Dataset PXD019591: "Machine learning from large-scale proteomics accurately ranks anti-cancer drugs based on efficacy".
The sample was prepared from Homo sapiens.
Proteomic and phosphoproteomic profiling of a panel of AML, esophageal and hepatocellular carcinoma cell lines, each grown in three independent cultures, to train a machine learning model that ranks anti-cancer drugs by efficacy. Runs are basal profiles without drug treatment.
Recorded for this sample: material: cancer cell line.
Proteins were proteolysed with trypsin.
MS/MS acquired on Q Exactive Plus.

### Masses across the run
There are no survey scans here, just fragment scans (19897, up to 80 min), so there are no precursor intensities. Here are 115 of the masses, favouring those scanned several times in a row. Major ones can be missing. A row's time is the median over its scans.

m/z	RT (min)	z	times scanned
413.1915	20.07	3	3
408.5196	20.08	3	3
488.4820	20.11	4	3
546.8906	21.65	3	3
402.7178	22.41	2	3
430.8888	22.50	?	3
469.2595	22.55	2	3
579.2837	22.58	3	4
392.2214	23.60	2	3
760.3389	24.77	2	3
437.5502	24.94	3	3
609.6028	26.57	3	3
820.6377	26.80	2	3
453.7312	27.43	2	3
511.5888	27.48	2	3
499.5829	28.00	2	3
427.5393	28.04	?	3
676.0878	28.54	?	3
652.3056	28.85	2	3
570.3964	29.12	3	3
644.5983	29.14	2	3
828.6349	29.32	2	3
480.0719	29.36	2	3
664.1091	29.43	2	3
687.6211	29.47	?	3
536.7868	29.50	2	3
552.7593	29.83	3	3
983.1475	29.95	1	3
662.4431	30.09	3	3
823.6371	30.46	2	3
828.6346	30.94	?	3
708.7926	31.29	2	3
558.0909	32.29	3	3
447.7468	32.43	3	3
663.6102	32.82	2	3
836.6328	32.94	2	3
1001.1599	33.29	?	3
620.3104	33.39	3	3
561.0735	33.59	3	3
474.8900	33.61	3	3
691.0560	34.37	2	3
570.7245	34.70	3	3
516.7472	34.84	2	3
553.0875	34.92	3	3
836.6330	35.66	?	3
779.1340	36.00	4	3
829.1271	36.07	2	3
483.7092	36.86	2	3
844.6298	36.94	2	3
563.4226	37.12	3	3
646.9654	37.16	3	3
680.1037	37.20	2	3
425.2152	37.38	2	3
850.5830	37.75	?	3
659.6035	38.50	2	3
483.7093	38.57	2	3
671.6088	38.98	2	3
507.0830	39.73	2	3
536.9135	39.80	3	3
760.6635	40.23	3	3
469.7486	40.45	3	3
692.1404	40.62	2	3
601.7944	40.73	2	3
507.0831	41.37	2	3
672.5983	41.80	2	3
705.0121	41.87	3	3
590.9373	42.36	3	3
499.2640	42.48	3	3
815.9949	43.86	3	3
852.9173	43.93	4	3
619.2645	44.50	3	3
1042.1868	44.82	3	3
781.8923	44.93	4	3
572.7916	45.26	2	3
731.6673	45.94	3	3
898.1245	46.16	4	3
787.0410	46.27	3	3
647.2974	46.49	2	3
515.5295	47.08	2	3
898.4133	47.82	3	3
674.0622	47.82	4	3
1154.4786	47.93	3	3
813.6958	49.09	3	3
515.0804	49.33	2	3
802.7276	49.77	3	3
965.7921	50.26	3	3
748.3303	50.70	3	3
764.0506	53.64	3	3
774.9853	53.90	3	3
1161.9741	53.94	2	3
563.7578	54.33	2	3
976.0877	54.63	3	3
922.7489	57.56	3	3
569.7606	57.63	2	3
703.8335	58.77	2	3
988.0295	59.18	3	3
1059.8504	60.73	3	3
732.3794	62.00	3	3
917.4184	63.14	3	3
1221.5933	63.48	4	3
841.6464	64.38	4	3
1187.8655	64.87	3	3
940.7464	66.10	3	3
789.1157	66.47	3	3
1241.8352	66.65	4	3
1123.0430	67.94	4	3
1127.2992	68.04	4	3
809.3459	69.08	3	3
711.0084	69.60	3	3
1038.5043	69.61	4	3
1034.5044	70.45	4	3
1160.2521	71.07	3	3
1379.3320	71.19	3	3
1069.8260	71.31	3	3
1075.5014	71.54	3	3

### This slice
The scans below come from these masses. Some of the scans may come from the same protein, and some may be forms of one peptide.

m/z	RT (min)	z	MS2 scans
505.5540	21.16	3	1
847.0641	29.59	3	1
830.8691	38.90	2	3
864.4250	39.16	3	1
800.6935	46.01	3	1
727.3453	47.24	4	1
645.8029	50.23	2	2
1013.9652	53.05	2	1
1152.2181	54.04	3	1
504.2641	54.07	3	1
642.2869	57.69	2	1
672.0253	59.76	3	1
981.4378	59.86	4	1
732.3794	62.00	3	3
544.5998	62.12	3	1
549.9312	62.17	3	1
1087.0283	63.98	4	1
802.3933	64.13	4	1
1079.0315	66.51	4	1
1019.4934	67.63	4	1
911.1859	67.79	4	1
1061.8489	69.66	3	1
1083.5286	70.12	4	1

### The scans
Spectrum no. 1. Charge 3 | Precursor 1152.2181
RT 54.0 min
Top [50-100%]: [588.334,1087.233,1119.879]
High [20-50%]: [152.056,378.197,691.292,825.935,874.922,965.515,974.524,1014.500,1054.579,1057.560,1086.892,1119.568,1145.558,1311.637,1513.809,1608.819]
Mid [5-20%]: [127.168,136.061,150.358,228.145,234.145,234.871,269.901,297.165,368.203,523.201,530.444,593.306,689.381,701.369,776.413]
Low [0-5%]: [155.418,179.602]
Fragment annotation: {"234.145": "y_2", "378.197": "y_4", "588.334": "y_6", "689.381": "y_7", "776.413": "y_8", "228.145": "b_2", "523.201": "b_5", "691.292": "b_7", "874.922": "b_18++", "1608.819": "y_17-H3PO4", "297.165": "b_3-H3PO4", "368.203": "b_4-H3PO4", "1513.809": "b_17-H3PO4", "825.935": "b_18-H3PO4++", "974.524": "b_21-H3PO4++", "1014.500": "b_21-H2O++"}
Candidates:
* RAS(ph)AGPAPGPVVTAEGLHPSLPS(ph)PTGNSTPLGSSK (confidence 85%)
Protein: TBC1 domain family member 10B (TBC1D10B, Q4KMP7)

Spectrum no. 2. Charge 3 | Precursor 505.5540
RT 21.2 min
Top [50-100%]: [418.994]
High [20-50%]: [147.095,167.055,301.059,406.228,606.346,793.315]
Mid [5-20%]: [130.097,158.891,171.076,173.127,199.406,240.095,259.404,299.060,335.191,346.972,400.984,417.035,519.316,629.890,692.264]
Fragment annotation: {"335.191": "y_3", "406.228": "y_4", "519.316": "y_5", "606.346": "y_6"}
Candidates:
* S(ph)SQHGGSSTSLASTK (confidence 25%)
* SSQHGGS(ph)STSLASTK (confidence 25%)
* SS(ph)QHGGSSTSLASTK (confidence 20%)
* SSQHGGSS(ph)TSLASTK (confidence 15%)
Protein: Serine/threonine-protein kinase DCLK1 (DCLK1, O15075)

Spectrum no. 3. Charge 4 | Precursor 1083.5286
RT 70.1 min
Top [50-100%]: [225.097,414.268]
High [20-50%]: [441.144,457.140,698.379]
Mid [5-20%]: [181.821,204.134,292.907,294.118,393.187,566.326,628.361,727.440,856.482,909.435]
Fragment annotation: {"204.134": "y_2", "414.268": "y_4", "628.361": "y_6", "727.440": "y_7", "856.482": "y_8", "698.379": "y_13++", "225.097": "b_2", "909.435": "b_16++", "294.118": "b_3-H3PO4", "393.187": "b_4-H3PO4", "566.326": "int(PLQNI)"}
Candidates:
* SHS(ph)VGGPLQNIDFTQRPFHGISTVS(ph)LPNSLQEVVDPLGK (confidence 25%)
* SHS(ph)VGGPLQNIDFTQRPFHGIS(ph)TVSLPNSLQEVVDPLGK (confidence 25%)
* SHS(ph)VGGPLQNIDFTQRPFHGIST(ph)VSLPNSLQEVVDPLGK (confidence 10%)
* SHS(ph)VGGPLQNIDFT(ph)QRPFHGISTVSLPNSLQEVVDPLGK (confidence 10%)
Protein: DENN domain-containing protein 4C (DENND4C, Q5VZ89), if the peptide is right

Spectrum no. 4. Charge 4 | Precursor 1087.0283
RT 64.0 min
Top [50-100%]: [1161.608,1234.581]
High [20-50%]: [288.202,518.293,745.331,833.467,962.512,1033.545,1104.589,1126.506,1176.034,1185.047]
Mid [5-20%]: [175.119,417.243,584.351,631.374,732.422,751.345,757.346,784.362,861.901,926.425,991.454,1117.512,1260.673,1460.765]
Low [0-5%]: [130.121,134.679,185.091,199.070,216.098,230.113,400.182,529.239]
Fragment annotation: {"175.119": "y_1", "288.202": "y_2", "417.243": "y_3", "518.293": "y_4", "631.374": "y_5", "732.422": "y_6", "833.467": "y_7", "962.512": "y_8", "1033.545": "y_9", "1104.589": "y_10", "1161.608": "y_11", "1260.673": "y_12", "1460.765": "y_14", "529.239": "b_4", "757.346": "b_6", "861.901": "b_13++", "926.425": "b_14++", "1185.047": "b_19++", "1234.581": "b_20++", "1126.506": "b_18-H2O++", "1176.034": "b_19-H2O++", "216.098": "int(SQ)", "230.113": "int(TQ)"}
Candidates:
* NREELDKYW(diox)SQQIEESTTVVTTQSAEVGAAETTLTELR (confidence 80%)
Protein: Keratin, type I cytoskeletal 18 (KRT18, P05783) (or a close relative), if the peptide is right

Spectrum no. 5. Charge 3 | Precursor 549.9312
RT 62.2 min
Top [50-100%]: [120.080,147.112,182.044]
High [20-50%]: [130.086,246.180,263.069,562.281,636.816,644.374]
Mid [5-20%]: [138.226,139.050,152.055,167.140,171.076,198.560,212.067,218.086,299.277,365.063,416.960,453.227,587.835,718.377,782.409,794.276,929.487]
Fragment annotation: {"147.112": "y_1", "246.180": "y_2", "636.816": "y_11++", "263.069": "b_2", "130.086": "y_1-NH3", "587.835": "y_11-H3PO4++", "644.374": "y_12-H3PO4++", "120.080": "imm(F)"}
Candidates:
* DM(ox)LGSLRDS(ph)ALFVK (confidence 55%)
* DM(ox)LGS(ph)LRDSALFVK (confidence 35%)
Protein: Cdc42 effector protein 4 (CDC42EP4, Q9H3Q1)

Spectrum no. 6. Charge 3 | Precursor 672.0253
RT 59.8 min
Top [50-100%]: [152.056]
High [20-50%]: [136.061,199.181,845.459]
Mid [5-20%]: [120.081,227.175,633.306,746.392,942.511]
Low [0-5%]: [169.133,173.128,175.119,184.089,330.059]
Fragment annotation: {"175.119": "y_1", "633.306": "y_5", "746.392": "y_6", "845.459": "y_7", "942.511": "y_8", "227.175": "b_2", "199.181": "a_2"}
Candidates:
* IIAPSRGS(ph)PLPVLSWANR (confidence 75%)
* IIAPS(ph)RGSPLPVLSWANR (confidence 15%)
Protein: G1/S-specific cyclin-E1 (CCNE1, P24864)

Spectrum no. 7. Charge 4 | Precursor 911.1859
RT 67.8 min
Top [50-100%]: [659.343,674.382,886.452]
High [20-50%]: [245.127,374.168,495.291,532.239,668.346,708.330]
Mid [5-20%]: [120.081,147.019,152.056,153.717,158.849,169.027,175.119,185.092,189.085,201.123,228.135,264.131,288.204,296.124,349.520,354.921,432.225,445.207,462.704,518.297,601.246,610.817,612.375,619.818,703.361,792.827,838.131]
Fragment annotation: {"175.119": "y_1", "288.204": "y_2", "518.297": "y_4", "674.382": "y_6", "886.452": "y_8", "708.330": "y_13++", "228.135": "b_2", "612.375": "b_6", "610.817": "y_12-H3PO4++", "659.343": "y_13-H3PO4++", "495.291": "b_5-H2O", "185.092": "int(SP)", "201.123": "int(VT)", "245.127": "int(PF)", "374.168": "int(PFE)", "445.207": "int(PFEA)", "532.239": "int(PFEAS)", "120.081": "imm(F)"}
Candidates:
* QVVSVVQDEEVGLPFEASPESPPPAS(ph)PDGVTEIR (confidence 90%)
Protein: Protein Niban 2 (NIBAN2, Q96TA1)

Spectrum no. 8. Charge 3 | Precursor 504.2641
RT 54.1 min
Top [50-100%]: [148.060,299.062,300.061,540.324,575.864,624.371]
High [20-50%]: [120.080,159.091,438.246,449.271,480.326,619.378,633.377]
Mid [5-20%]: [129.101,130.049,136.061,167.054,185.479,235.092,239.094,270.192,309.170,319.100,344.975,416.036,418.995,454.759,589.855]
Fragment annotation: {"148.060": "y_1", "235.092": "y_2", "270.192": "b_2", "480.326": "b_4", "449.271": "b_7++", "130.049": "y_1-H2O", "540.324": "b_9-H3PO4++", "589.855": "b_10-H3PO4++", "633.377": "b_11-H3PO4++", "120.080": "imm(F)"}
Candidates:
* RLPIFNRIS(ph)VSE (confidence 99%)
Protein: mRNA decay activator protein ZFP36 (ZFP36, P26651)

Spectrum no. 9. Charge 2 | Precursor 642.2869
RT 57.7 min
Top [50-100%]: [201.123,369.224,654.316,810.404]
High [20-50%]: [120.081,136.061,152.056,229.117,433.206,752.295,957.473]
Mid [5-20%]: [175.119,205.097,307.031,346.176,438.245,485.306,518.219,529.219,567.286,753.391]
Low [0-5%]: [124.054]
Fragment annotation: {"175.119": "y_1", "369.224": "y_3", "752.295": "y_6", "229.117": "b_2", "433.206": "b_4", "438.245": "y_4-H3PO4", "567.286": "y_5-H3PO4", "654.316": "y_6-H3PO4", "753.391": "y_7-H3PO4", "810.404": "y_8-H3PO4", "957.473": "y_9-H3PO4", "201.123": "a_2", "205.097": "int(FG)", "120.081": "imm(F)"}
Candidates:
* DIFGVSES(ph)PPR (confidence 98%)
Protein: Rho GTPase-activating protein 28 (ARHGAP28, Q9P2N2)

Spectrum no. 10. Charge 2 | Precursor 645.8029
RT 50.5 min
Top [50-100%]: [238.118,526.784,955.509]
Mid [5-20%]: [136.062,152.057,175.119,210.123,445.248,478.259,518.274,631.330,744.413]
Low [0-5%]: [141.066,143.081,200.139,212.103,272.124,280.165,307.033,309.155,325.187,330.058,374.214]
Fragment annotation: {"175.119": "y_1", "374.214": "y_3", "445.248": "y_4", "631.330": "y_5", "744.413": "y_6", "955.509": "y_8", "478.259": "y_8++", "526.784": "y_9++", "518.274": "y_9-NH3++", "141.066": "b_2-H3PO4", "238.118": "b_3-H3PO4", "143.081": "int(AA)", "212.103": "int(PN)", "309.155": "int(PPN)", "325.187": "int(PNL)"}
Candidates:
* S(ph)APPNLWAAQR (confidence 99%)
Protein: Bcl2-associated agonist of cell death (BAD, Q92934)

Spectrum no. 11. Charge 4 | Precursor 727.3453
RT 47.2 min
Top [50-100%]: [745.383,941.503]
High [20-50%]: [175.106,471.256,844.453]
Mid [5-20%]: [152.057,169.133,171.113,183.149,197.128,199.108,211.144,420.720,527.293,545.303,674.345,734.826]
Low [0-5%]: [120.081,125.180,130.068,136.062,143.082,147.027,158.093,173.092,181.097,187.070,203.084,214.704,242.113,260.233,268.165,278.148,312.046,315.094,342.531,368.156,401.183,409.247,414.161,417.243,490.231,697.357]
Fragment annotation: {"417.243": "y_3", "545.303": "y_4", "674.345": "y_5", "745.383": "y_6", "844.453": "y_7", "941.503": "y_8", "471.256": "y_8++", "203.084": "b_2", "401.183": "b_4", "158.093": "y_1-NH3", "527.293": "y_4-H2O", "169.133": "int(PV-CO)", "171.113": "int(VA)", "173.092": "int(TA)", "181.097": "int(PT-H2O)", "183.149": "int(PI-CO)", "197.128": "int(PV)", "199.108": "int(PT)", "211.144": "int(PI)", "268.165": "int(PVA)"}
Candidates:
* MAPTPIPTRS(ph)PSDSSTASTPVAEQIER (confidence 35%)
* MAPTPIPTRSPSDSS(ph)TASTPVAEQIER (confidence 10%)
* MAPTPIPTRSPSDS(ph)STASTPVAEQIER (confidence 10%)
* MAPTPIPTRSPSDSST(ph)ASTPVAEQIER (confidence 10%)
Protein: Drebrin (DBN1, Q16643), if the peptide is right

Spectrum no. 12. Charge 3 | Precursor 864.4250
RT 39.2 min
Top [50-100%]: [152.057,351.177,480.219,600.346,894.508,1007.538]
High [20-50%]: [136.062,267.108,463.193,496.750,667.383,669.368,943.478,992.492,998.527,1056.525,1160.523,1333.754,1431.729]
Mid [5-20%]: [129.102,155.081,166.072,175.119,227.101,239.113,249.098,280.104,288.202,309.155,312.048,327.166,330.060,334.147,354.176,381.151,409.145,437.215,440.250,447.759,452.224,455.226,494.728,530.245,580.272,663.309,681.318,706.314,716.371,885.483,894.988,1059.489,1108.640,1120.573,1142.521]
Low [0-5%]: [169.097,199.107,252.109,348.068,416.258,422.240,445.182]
Fragment annotation: {"175.119": "y_1", "288.202": "y_2", "416.258": "y_3", "600.346": "y_5", "992.492": "y_8", "496.750": "y_8++", "1431.729": "y_13", "716.371": "y_13++", "943.478": "y_19++", "1056.525": "y_21++", "351.177": "b_3", "480.219": "b_4", "706.314": "b_6", "494.728": "b_10++", "1059.489": "b_11", "530.245": "b_11++", "1160.523": "b_12", "669.368": "y_6-H3PO4", "894.508": "y_8-H3PO4", "447.759": "y_8-H3PO4++", "1108.640": "y_10-H3PO4", "1333.754": "y_13-H3PO4", "667.383": "y_13-H3PO4++", "1007.538": "y_21-H3PO4++", "334.147": "b_3-NH3", "463.193": "b_4-NH3", "1142.521": "b_12-H2O", "452.224": "a_4", "155.081": "int(PG)", "169.097": "int(PA)", "199.107": "int(TP)", "227.101": "int(EP)", "239.113": "int(HE-CO)", "249.098": "int(HE-H2O)", "252.109": "int(NH)", "267.108": "int(HE)", "327.166": "int(GATP)", "354.176": "int(PAGGA)", "381.151": "int(NHE)", "440.250": "int(PGATL)", "455.226": "int(PAGGAT)"}
Candidates:
* VNHEPEPAGGATPGATLPKS(ph)PSQLR (confidence 99%)
Protein: Myc box-dependent-interacting protein 1 (BIN1, O00499)

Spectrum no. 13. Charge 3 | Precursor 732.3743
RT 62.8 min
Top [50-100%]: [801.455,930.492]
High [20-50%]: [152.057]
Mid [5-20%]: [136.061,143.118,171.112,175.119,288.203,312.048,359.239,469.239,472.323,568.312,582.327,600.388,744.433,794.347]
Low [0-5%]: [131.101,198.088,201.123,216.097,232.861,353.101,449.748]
Fragment annotation: {"175.119": "y_1", "288.203": "y_2", "359.239": "y_3", "472.323": "y_4", "744.433": "y_7", "801.455": "y_8", "930.492": "y_9", "216.097": "b_3", "198.088": "b_3-H2O", "469.239": "b_6-H3PO4", "582.327": "b_7-H3PO4", "143.118": "int(GL-CO)", "171.112": "int(GL)", "201.123": "int(LS)"}
Candidates:
* AGSAT(ph)VLSGSIAGLEGGSQLALR (confidence 60%)
* AGSATVLSGS(ph)IAGLEGGSQLALR (confidence 20%)
* AGSATVLS(ph)GSIAGLEGGSQLALR (confidence 10%)
* AGS(ph)ATVLSGSIAGLEGGSQLALR (confidence 10%)
Protein: Unconventional myosin-XVIIIa (MYO18A, Q92614)

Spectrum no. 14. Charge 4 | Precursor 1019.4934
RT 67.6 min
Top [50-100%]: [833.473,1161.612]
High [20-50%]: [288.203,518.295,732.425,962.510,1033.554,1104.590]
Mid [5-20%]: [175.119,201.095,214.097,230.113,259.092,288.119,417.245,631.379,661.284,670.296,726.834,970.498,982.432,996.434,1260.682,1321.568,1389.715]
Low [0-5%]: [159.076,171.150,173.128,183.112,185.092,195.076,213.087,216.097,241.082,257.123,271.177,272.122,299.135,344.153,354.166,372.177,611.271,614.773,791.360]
Fragment annotation: {"175.119": "y_1", "288.203": "y_2", "417.245": "y_3", "518.295": "y_4", "631.379": "y_5", "732.425": "y_6", "833.473": "y_7", "962.510": "y_8", "1033.554": "y_9", "1104.590": "y_10", "1161.612": "y_11", "1260.682": "y_12", "1389.715": "y_13", "259.092": "b_2", "372.177": "b_3", "996.434": "b_7", "670.296": "b_10++", "726.834": "b_11++", "791.360": "b_12++", "271.177": "y_2-NH3", "241.082": "b_2-H2O", "354.166": "b_3-H2O", "1321.568": "b_10-H2O", "661.284": "b_10-H2O++", "159.076": "int(SA)", "216.097": "int(SQ)", "230.113": "int(TQ)", "257.123": "int(QQ)", "272.122": "int(AAE)", "288.119": "int(SAE)"}
Candidates:
* EELDKYW(diox)SQQIEESTTVVTTQSAEVGAAETTLTELR (confidence 50%)
Protein: Keratin, type I cytoskeletal 18 (KRT18, P05783) (or a close relative), if the peptide is right

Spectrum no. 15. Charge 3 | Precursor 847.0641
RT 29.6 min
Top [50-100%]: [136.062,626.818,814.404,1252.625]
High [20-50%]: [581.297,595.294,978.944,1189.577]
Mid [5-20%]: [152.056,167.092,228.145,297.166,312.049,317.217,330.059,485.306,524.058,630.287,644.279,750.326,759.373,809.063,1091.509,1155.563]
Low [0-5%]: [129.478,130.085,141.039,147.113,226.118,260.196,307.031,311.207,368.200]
Fragment annotation: {"147.113": "y_1", "260.196": "y_2", "317.217": "y_3", "485.306": "y_5", "1155.563": "y_13", "1252.625": "y_14", "626.818": "y_14++", "228.145": "b_2", "750.326": "b_8", "644.279": "b_15++", "130.085": "y_1-NH3", "297.166": "b_3-H3PO4", "368.200": "b_4-H3PO4", "1189.577": "b_15-H3PO4", "595.294": "b_15-H3PO4++", "978.944": "b_24-H3PO4++", "1091.509": "b_27-H3PO4++", "814.404": "prec-H3PO4+++", "226.118": "int(PAG)"}
Candidates:
* RAS(ph)AAAAAGGGATGHPGGGQGAENPAGLK (confidence 90%)
Protein: Sperm-associated antigen 1 (SPAG1, Q07617)

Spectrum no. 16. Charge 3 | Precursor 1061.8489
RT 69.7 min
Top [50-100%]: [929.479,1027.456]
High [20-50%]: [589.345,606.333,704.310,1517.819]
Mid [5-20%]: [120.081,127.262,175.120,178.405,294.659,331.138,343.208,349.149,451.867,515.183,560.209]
Fragment annotation: {"175.120": "y_1", "343.208": "y_3", "704.310": "y_6", "1027.456": "y_9", "349.149": "b_3", "606.333": "y_6-H3PO4", "929.479": "y_9-H3PO4", "1517.819": "y_14-H3PO4", "331.138": "b_3-H2O", "560.209": "b_5-NH3", "589.345": "int(PHQLL)", "120.081": "imm(F)"}
Candidates:
* NSFNNPAYYVLEGVPHQLLPPEPPS(ph)PAR (confidence 60%)
Protein: Phosphatidylinositol 3,4,5-trisphosphate 5-phosphatase 2 (INPPL1, O15357), if the peptide is right

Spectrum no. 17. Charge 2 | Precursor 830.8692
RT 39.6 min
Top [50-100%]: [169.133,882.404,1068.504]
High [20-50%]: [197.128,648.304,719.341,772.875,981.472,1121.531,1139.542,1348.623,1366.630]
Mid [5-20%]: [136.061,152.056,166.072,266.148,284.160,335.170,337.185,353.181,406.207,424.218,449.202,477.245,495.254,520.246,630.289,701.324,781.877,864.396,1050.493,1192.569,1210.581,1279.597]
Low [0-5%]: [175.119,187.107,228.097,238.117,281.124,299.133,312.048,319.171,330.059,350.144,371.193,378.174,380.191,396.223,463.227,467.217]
Fragment annotation: {"175.119": "y_1", "319.171": "y_3", "406.207": "y_4", "463.227": "y_5", "520.246": "y_6", "648.304": "y_8", "719.341": "y_9", "882.404": "y_10", "981.472": "y_11", "1068.504": "y_12", "1139.542": "y_13", "1210.581": "y_14", "197.128": "b_2", "284.160": "b_3", "630.289": "y_8-H2O", "701.324": "y_9-H2O", "864.396": "y_10-H2O", "1050.493": "y_12-H2O", "1121.531": "y_13-H2O", "1192.569": "y_14-H2O", "1279.597": "y_15-H3PO4", "1366.630": "y_16-H3PO4", "266.148": "b_3-H2O", "353.181": "b_4-H3PO4", "424.218": "b_5-H3PO4", "495.254": "b_6-H3PO4", "169.133": "a_2", "781.877": "prec-H3PO4++", "187.107": "int(VS)"}
Candidates:
* PVSS(ph)AASVYAGAGGSGSR (confidence 95%)
Protein: Keratin, type I cytoskeletal 18 (KRT18, P05783) (or a close relative)

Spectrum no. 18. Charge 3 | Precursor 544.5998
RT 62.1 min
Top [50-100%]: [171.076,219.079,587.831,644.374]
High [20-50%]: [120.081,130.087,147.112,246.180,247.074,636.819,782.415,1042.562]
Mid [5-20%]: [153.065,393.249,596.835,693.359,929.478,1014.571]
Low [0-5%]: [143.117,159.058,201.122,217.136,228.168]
Fragment annotation: {"147.112": "y_1", "246.180": "y_2", "393.249": "y_3", "636.819": "y_11++", "693.359": "y_12++", "247.074": "b_2", "130.087": "y_1-NH3", "228.168": "y_2-H2O", "587.831": "y_11-H3PO4++", "644.374": "y_12-H3PO4++", "219.079": "a_2", "201.122": "int(SL)", "120.081": "imm(F)"}
Candidates:
* DMLGSLRDS(ph)ALFVK (confidence 50%)
* DMLGS(ph)LRDSALFVK (confidence 40%)
Protein: Cdc42 effector protein 4 (CDC42EP4, Q9H3Q1)

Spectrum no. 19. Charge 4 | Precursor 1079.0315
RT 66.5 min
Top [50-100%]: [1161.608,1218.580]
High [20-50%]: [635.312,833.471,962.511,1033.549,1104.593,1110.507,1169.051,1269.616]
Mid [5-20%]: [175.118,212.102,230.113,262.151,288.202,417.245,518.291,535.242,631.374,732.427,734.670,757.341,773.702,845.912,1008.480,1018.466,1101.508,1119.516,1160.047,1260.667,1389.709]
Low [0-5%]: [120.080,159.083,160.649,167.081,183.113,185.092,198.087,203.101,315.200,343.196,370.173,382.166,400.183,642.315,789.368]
Fragment annotation: {"175.118": "y_1", "288.202": "y_2", "417.245": "y_3", "518.291": "y_4", "631.374": "y_5", "732.427": "y_6", "833.471": "y_7", "962.511": "y_8", "1033.549": "y_9", "1104.593": "y_10", "1161.608": "y_11", "1260.667": "y_12", "1389.709": "y_13", "642.315": "b_5", "757.341": "b_6", "789.368": "b_12++", "845.912": "b_13++", "1018.466": "b_16++", "1119.516": "b_18++", "1169.051": "b_19++", "1218.580": "b_20++", "370.173": "b_6-H2O++", "1110.507": "b_18-H2O++", "1160.047": "b_19-H2O++", "185.092": "int(TT-H2O)", "203.101": "int(TT)", "212.102": "int(TQ-H2O)", "230.113": "int(TQ)"}
Candidates:
* NREELDKYWSQQIEESTTVVTTQSAEVGAAETTLTELR (confidence 99%)
Protein: Keratin, type I cytoskeletal 18 (KRT18, P05783) (or a close relative)

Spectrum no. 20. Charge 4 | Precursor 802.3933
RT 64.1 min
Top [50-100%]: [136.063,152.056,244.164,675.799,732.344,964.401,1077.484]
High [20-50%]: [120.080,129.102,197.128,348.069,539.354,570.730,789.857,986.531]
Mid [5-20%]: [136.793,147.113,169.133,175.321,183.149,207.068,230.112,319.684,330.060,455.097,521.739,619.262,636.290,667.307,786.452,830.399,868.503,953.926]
Fragment annotation: {"147.113": "y_1", "244.164": "y_2", "539.354": "y_5", "868.503": "y_8", "570.730": "b_11++", "619.262": "b_12++", "675.799": "b_13++", "732.344": "b_14++", "789.857": "b_15++", "953.926": "b_18++", "636.290": "b_18+++", "129.102": "y_1-H2O", "830.399": "b_9-H3PO4", "521.739": "b_11-H3PO4++", "169.133": "int(PV-CO)", "197.128": "int(PV)", "120.080": "imm(F)"}
Candidates:
* RNGAAGPHS(ph)PDPLLDEQAFGDLTDLPVVPK (confidence 90%)
Protein: Cdc42 effector protein 4 (CDC42EP4, Q9H3Q1)

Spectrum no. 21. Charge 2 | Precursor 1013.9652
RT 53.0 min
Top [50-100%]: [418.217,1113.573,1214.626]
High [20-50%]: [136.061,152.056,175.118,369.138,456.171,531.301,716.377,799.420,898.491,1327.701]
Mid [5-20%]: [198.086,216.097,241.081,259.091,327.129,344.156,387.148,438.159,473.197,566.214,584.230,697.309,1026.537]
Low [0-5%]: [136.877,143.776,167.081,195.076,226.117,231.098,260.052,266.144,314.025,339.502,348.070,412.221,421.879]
Fragment annotation: {"175.118": "y_1", "418.217": "y_3", "531.301": "y_4", "716.377": "y_6", "259.091": "b_2", "387.148": "b_3", "799.420": "y_7-H3PO4", "898.491": "y_8-H3PO4", "1026.537": "y_9-H3PO4", "1113.573": "y_10-H3PO4", "1214.626": "y_11-H3PO4", "1327.701": "y_12-H3PO4", "241.081": "b_2-H2O", "369.138": "b_3-H2O", "456.171": "b_4-H2O", "584.230": "b_5-H2O", "697.309": "b_6-H2O", "231.098": "a_2", "198.086": "int(QS-H2O)", "216.097": "int(QS)", "344.156": "int(QSQ)", "473.197": "int(EQSQ)"}
Candidates:
* EEQSQITSQVT(ph)GQIGWR (confidence 99%)
Protein: AP-2 complex subunit mu (AP2M1, Q96CW1)

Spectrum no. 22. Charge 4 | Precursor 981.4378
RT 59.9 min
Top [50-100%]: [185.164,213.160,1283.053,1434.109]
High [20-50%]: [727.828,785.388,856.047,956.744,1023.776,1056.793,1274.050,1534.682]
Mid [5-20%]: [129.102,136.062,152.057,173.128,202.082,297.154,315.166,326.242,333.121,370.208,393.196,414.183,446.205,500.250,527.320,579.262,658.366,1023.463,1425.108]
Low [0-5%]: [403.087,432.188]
Fragment annotation: {"785.388": "y_6", "393.196": "y_6++", "579.262": "y_9++", "213.160": "b_2", "326.242": "b_3", "527.320": "b_5", "658.366": "b_6", "129.102": "y_1-H2O", "727.828": "y_12-H3PO4++", "1283.053": "y_22-H3PO4++", "1534.682": "y_27-H3PO4++", "185.164": "a_2", "202.082": "int(SN)", "297.154": "int(LSN-H2O)", "315.166": "int(LSN)", "333.121": "int(SNM)", "432.188": "int(SNMV)", "446.205": "int(LSNM)"}
Candidates:
* VILSNMVSISSEPFGHLVDDDDIS(ph)DQEDHRSEEK (confidence 85%)
Protein: EARP and GARP complex-interacting protein 1 (EIPR1, Q53HC9)

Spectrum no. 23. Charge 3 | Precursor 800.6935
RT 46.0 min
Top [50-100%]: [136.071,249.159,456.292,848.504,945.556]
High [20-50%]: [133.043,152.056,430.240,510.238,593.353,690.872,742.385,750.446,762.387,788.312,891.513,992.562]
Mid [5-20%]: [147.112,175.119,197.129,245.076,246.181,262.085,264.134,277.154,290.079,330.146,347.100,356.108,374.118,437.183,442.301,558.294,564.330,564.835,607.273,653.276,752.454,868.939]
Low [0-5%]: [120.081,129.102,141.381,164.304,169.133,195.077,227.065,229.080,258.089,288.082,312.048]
Fragment annotation: {"175.119": "y_1", "456.292": "y_4", "593.353": "y_5", "891.513": "y_8", "992.562": "y_9", "690.872": "y_12++", "277.154": "b_2", "437.183": "b_3", "868.939": "y_16-H3PO4++", "249.159": "a_2", "347.100": "int(C(cam)EG)", "133.043": "imm(C(cam))"}
Candidates:
* YLC(cam)EGTES(ph)PYQTGQLHPAIR (confidence 70%)
* YLC(cam)EGT(ph)ESPYQTGQLHPAIR (confidence 20%)
Protein: Receptor-type tyrosine-protein phosphatase kappa (PTPRK, Q15262)

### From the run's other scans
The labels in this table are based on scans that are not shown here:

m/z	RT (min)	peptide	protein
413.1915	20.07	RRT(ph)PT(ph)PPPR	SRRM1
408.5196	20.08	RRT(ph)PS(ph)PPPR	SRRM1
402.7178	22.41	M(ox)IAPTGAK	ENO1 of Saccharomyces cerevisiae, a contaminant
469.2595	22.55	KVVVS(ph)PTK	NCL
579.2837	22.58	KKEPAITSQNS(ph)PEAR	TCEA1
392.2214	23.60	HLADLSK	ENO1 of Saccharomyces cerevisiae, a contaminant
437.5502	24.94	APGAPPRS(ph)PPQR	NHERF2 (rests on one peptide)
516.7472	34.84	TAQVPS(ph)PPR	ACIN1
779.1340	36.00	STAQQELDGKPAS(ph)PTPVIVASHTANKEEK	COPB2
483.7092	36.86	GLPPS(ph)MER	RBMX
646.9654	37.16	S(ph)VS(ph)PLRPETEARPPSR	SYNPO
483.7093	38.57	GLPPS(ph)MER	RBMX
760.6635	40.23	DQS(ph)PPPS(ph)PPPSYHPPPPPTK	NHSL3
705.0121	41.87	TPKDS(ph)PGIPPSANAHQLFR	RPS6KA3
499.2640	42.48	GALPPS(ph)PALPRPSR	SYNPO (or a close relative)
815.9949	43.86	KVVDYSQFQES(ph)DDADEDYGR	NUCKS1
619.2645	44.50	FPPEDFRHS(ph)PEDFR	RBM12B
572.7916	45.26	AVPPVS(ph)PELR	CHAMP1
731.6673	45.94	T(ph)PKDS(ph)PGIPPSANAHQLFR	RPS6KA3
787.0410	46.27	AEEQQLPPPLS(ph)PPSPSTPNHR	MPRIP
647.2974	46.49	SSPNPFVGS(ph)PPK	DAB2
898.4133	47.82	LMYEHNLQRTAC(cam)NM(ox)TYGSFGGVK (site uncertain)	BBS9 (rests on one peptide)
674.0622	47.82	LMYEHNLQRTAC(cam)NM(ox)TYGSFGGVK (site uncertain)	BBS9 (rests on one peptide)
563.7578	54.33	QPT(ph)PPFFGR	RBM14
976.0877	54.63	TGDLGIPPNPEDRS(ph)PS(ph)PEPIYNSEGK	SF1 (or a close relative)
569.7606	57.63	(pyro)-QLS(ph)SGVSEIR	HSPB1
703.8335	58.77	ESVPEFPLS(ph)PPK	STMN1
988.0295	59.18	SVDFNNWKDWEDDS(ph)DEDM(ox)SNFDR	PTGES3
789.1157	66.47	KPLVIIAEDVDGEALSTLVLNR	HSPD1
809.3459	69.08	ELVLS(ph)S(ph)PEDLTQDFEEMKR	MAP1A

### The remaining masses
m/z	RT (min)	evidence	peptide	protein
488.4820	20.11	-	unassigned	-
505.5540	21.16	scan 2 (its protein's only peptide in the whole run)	S(ph)SQHGGSSTSLASTK (site uncertain)	DCLK1 (rests on one peptide)
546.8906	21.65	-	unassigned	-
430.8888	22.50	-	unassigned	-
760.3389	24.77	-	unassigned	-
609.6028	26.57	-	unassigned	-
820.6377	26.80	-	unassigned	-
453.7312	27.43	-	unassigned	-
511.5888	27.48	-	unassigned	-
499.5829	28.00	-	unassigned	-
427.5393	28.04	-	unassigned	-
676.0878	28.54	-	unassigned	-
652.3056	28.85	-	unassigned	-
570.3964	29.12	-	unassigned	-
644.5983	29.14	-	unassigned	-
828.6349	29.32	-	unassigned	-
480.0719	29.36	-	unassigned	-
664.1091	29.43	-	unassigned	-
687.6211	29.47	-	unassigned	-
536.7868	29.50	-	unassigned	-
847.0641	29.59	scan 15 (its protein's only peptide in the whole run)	RAS(ph)AAAAAGGGATGHPGGGQGAENPAGLK	SPAG1 (rests on one peptide)
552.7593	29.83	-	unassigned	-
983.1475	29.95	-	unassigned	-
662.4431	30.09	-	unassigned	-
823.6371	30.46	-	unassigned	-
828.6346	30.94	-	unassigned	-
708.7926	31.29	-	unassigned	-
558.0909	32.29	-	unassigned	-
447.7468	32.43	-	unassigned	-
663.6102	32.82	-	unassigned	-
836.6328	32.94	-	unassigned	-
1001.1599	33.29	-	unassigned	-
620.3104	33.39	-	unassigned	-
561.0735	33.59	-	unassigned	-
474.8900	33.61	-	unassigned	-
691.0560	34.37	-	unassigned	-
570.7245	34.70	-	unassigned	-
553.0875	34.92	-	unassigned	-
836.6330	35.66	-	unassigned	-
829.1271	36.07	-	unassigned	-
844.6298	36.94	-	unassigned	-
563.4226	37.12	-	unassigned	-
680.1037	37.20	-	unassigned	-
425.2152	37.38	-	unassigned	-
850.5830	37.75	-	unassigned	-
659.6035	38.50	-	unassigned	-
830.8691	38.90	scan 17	PVSS(ph)AASVYAGAGGSGSR	KRT18 (or a close relative)
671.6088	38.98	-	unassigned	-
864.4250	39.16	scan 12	VNHEPEPAGGATPGATLPKS(ph)PSQLR	BIN1
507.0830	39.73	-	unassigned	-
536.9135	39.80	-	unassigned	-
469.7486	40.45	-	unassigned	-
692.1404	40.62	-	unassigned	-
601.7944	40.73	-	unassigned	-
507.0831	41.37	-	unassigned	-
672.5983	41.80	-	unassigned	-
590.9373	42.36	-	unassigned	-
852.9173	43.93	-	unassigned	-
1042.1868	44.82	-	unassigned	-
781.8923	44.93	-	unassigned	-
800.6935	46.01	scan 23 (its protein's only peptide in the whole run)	YLC(cam)EGTES(ph)PYQTGQLHPAIR (site uncertain)	PTPRK (rests on one peptide)
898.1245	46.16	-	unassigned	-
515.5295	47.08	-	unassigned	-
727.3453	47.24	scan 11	MAPTPIPTRS(ph)PSDSSTASTPVAEQIER (only a guess)	DBN1, if the peptide is right
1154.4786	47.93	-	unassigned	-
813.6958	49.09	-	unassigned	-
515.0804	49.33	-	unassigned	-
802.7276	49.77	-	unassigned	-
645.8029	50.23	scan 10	S(ph)APPNLWAAQR	BAD
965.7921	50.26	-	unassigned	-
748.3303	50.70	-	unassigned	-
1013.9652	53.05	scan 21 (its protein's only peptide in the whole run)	EEQSQITSQVT(ph)GQIGWR	AP2M1 (rests on one peptide)
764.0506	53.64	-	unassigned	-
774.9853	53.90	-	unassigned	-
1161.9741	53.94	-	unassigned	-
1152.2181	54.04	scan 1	RAS(ph)AGPAPGPVVTAEGLHPSLPS(ph)PTGNSTPLGSSK	TBC1D10B
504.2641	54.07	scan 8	RLPIFNRIS(ph)VSE	ZFP36
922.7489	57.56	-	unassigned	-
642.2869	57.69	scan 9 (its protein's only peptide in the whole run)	DIFGVSES(ph)PPR	ARHGAP28 (rests on one peptide)
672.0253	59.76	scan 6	IIAPSRGS(ph)PLPVLSWANR (site uncertain)	CCNE1
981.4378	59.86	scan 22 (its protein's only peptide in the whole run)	VILSNMVSISSEPFGHLVDDDDIS(ph)DQEDHRSEEK	EIPR1 (rests on one peptide)
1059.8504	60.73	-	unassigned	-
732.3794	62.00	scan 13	AGSAT(ph)VLSGSIAGLEGGSQLALR (site uncertain)	MYO18A
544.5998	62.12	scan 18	DMLGSLRDS(ph)ALFVK (site uncertain)	CDC42EP4
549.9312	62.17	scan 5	DM(ox)LGSLRDS(ph)ALFVK (site uncertain)	CDC42EP4
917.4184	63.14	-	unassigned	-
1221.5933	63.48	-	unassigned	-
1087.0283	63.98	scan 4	NREELDKYW(diox)SQQIEESTTVVTTQSAEVGAAETTLTELR (uncertain)	KRT18 (or a close relative), if the peptide is right
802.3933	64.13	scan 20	RNGAAGPHS(ph)PDPLLDEQAFGDLTDLPVVPK	CDC42EP4
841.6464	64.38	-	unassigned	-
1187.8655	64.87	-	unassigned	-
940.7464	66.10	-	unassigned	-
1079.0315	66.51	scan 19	NREELDKYWSQQIEESTTVVTTQSAEVGAAETTLTELR	KRT18 (or a close relative)
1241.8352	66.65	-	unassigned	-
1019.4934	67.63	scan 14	EELDKYW(diox)SQQIEESTTVVTTQSAEVGAAETTLTELR (only a guess)	KRT18 (or a close relative), if the peptide is right
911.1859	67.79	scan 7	QVVSVVQDEEVGLPFEASPESPPPAS(ph)PDGVTEIR	NIBAN2
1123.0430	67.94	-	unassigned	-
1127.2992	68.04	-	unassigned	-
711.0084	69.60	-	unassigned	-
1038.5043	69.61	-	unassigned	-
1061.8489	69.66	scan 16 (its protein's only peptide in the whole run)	NSFNNPAYYVLEGVPHQLLPPEPPS(ph)PAR (uncertain)	INPPL1, if the peptide is right (rests on one peptide)
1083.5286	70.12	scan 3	SHS(ph)VGGPLQNIDFTQRPFHGISTVS(ph)LPNSLQEVVDPLGK (only a guess)	DENND4C, if the peptide is right
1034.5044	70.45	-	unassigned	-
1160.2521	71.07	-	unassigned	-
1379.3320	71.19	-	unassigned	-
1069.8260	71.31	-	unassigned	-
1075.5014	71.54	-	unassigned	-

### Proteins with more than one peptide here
- Scans 5, 18 and 20: 2 peptides of Cdc42 effector protein 4 (CDC42EP4, Q9H3Q1). These scans cover residues 101-114 and 166-195 of its 356 residues.
- Scans 17 and 19: 2 peptides of Keratin, type I cytoskeletal 18 (KRT18, P05783). These scans cover residues 28-45 and 263-300 of its 430 residues. Scans 4 and 14 may belong here too.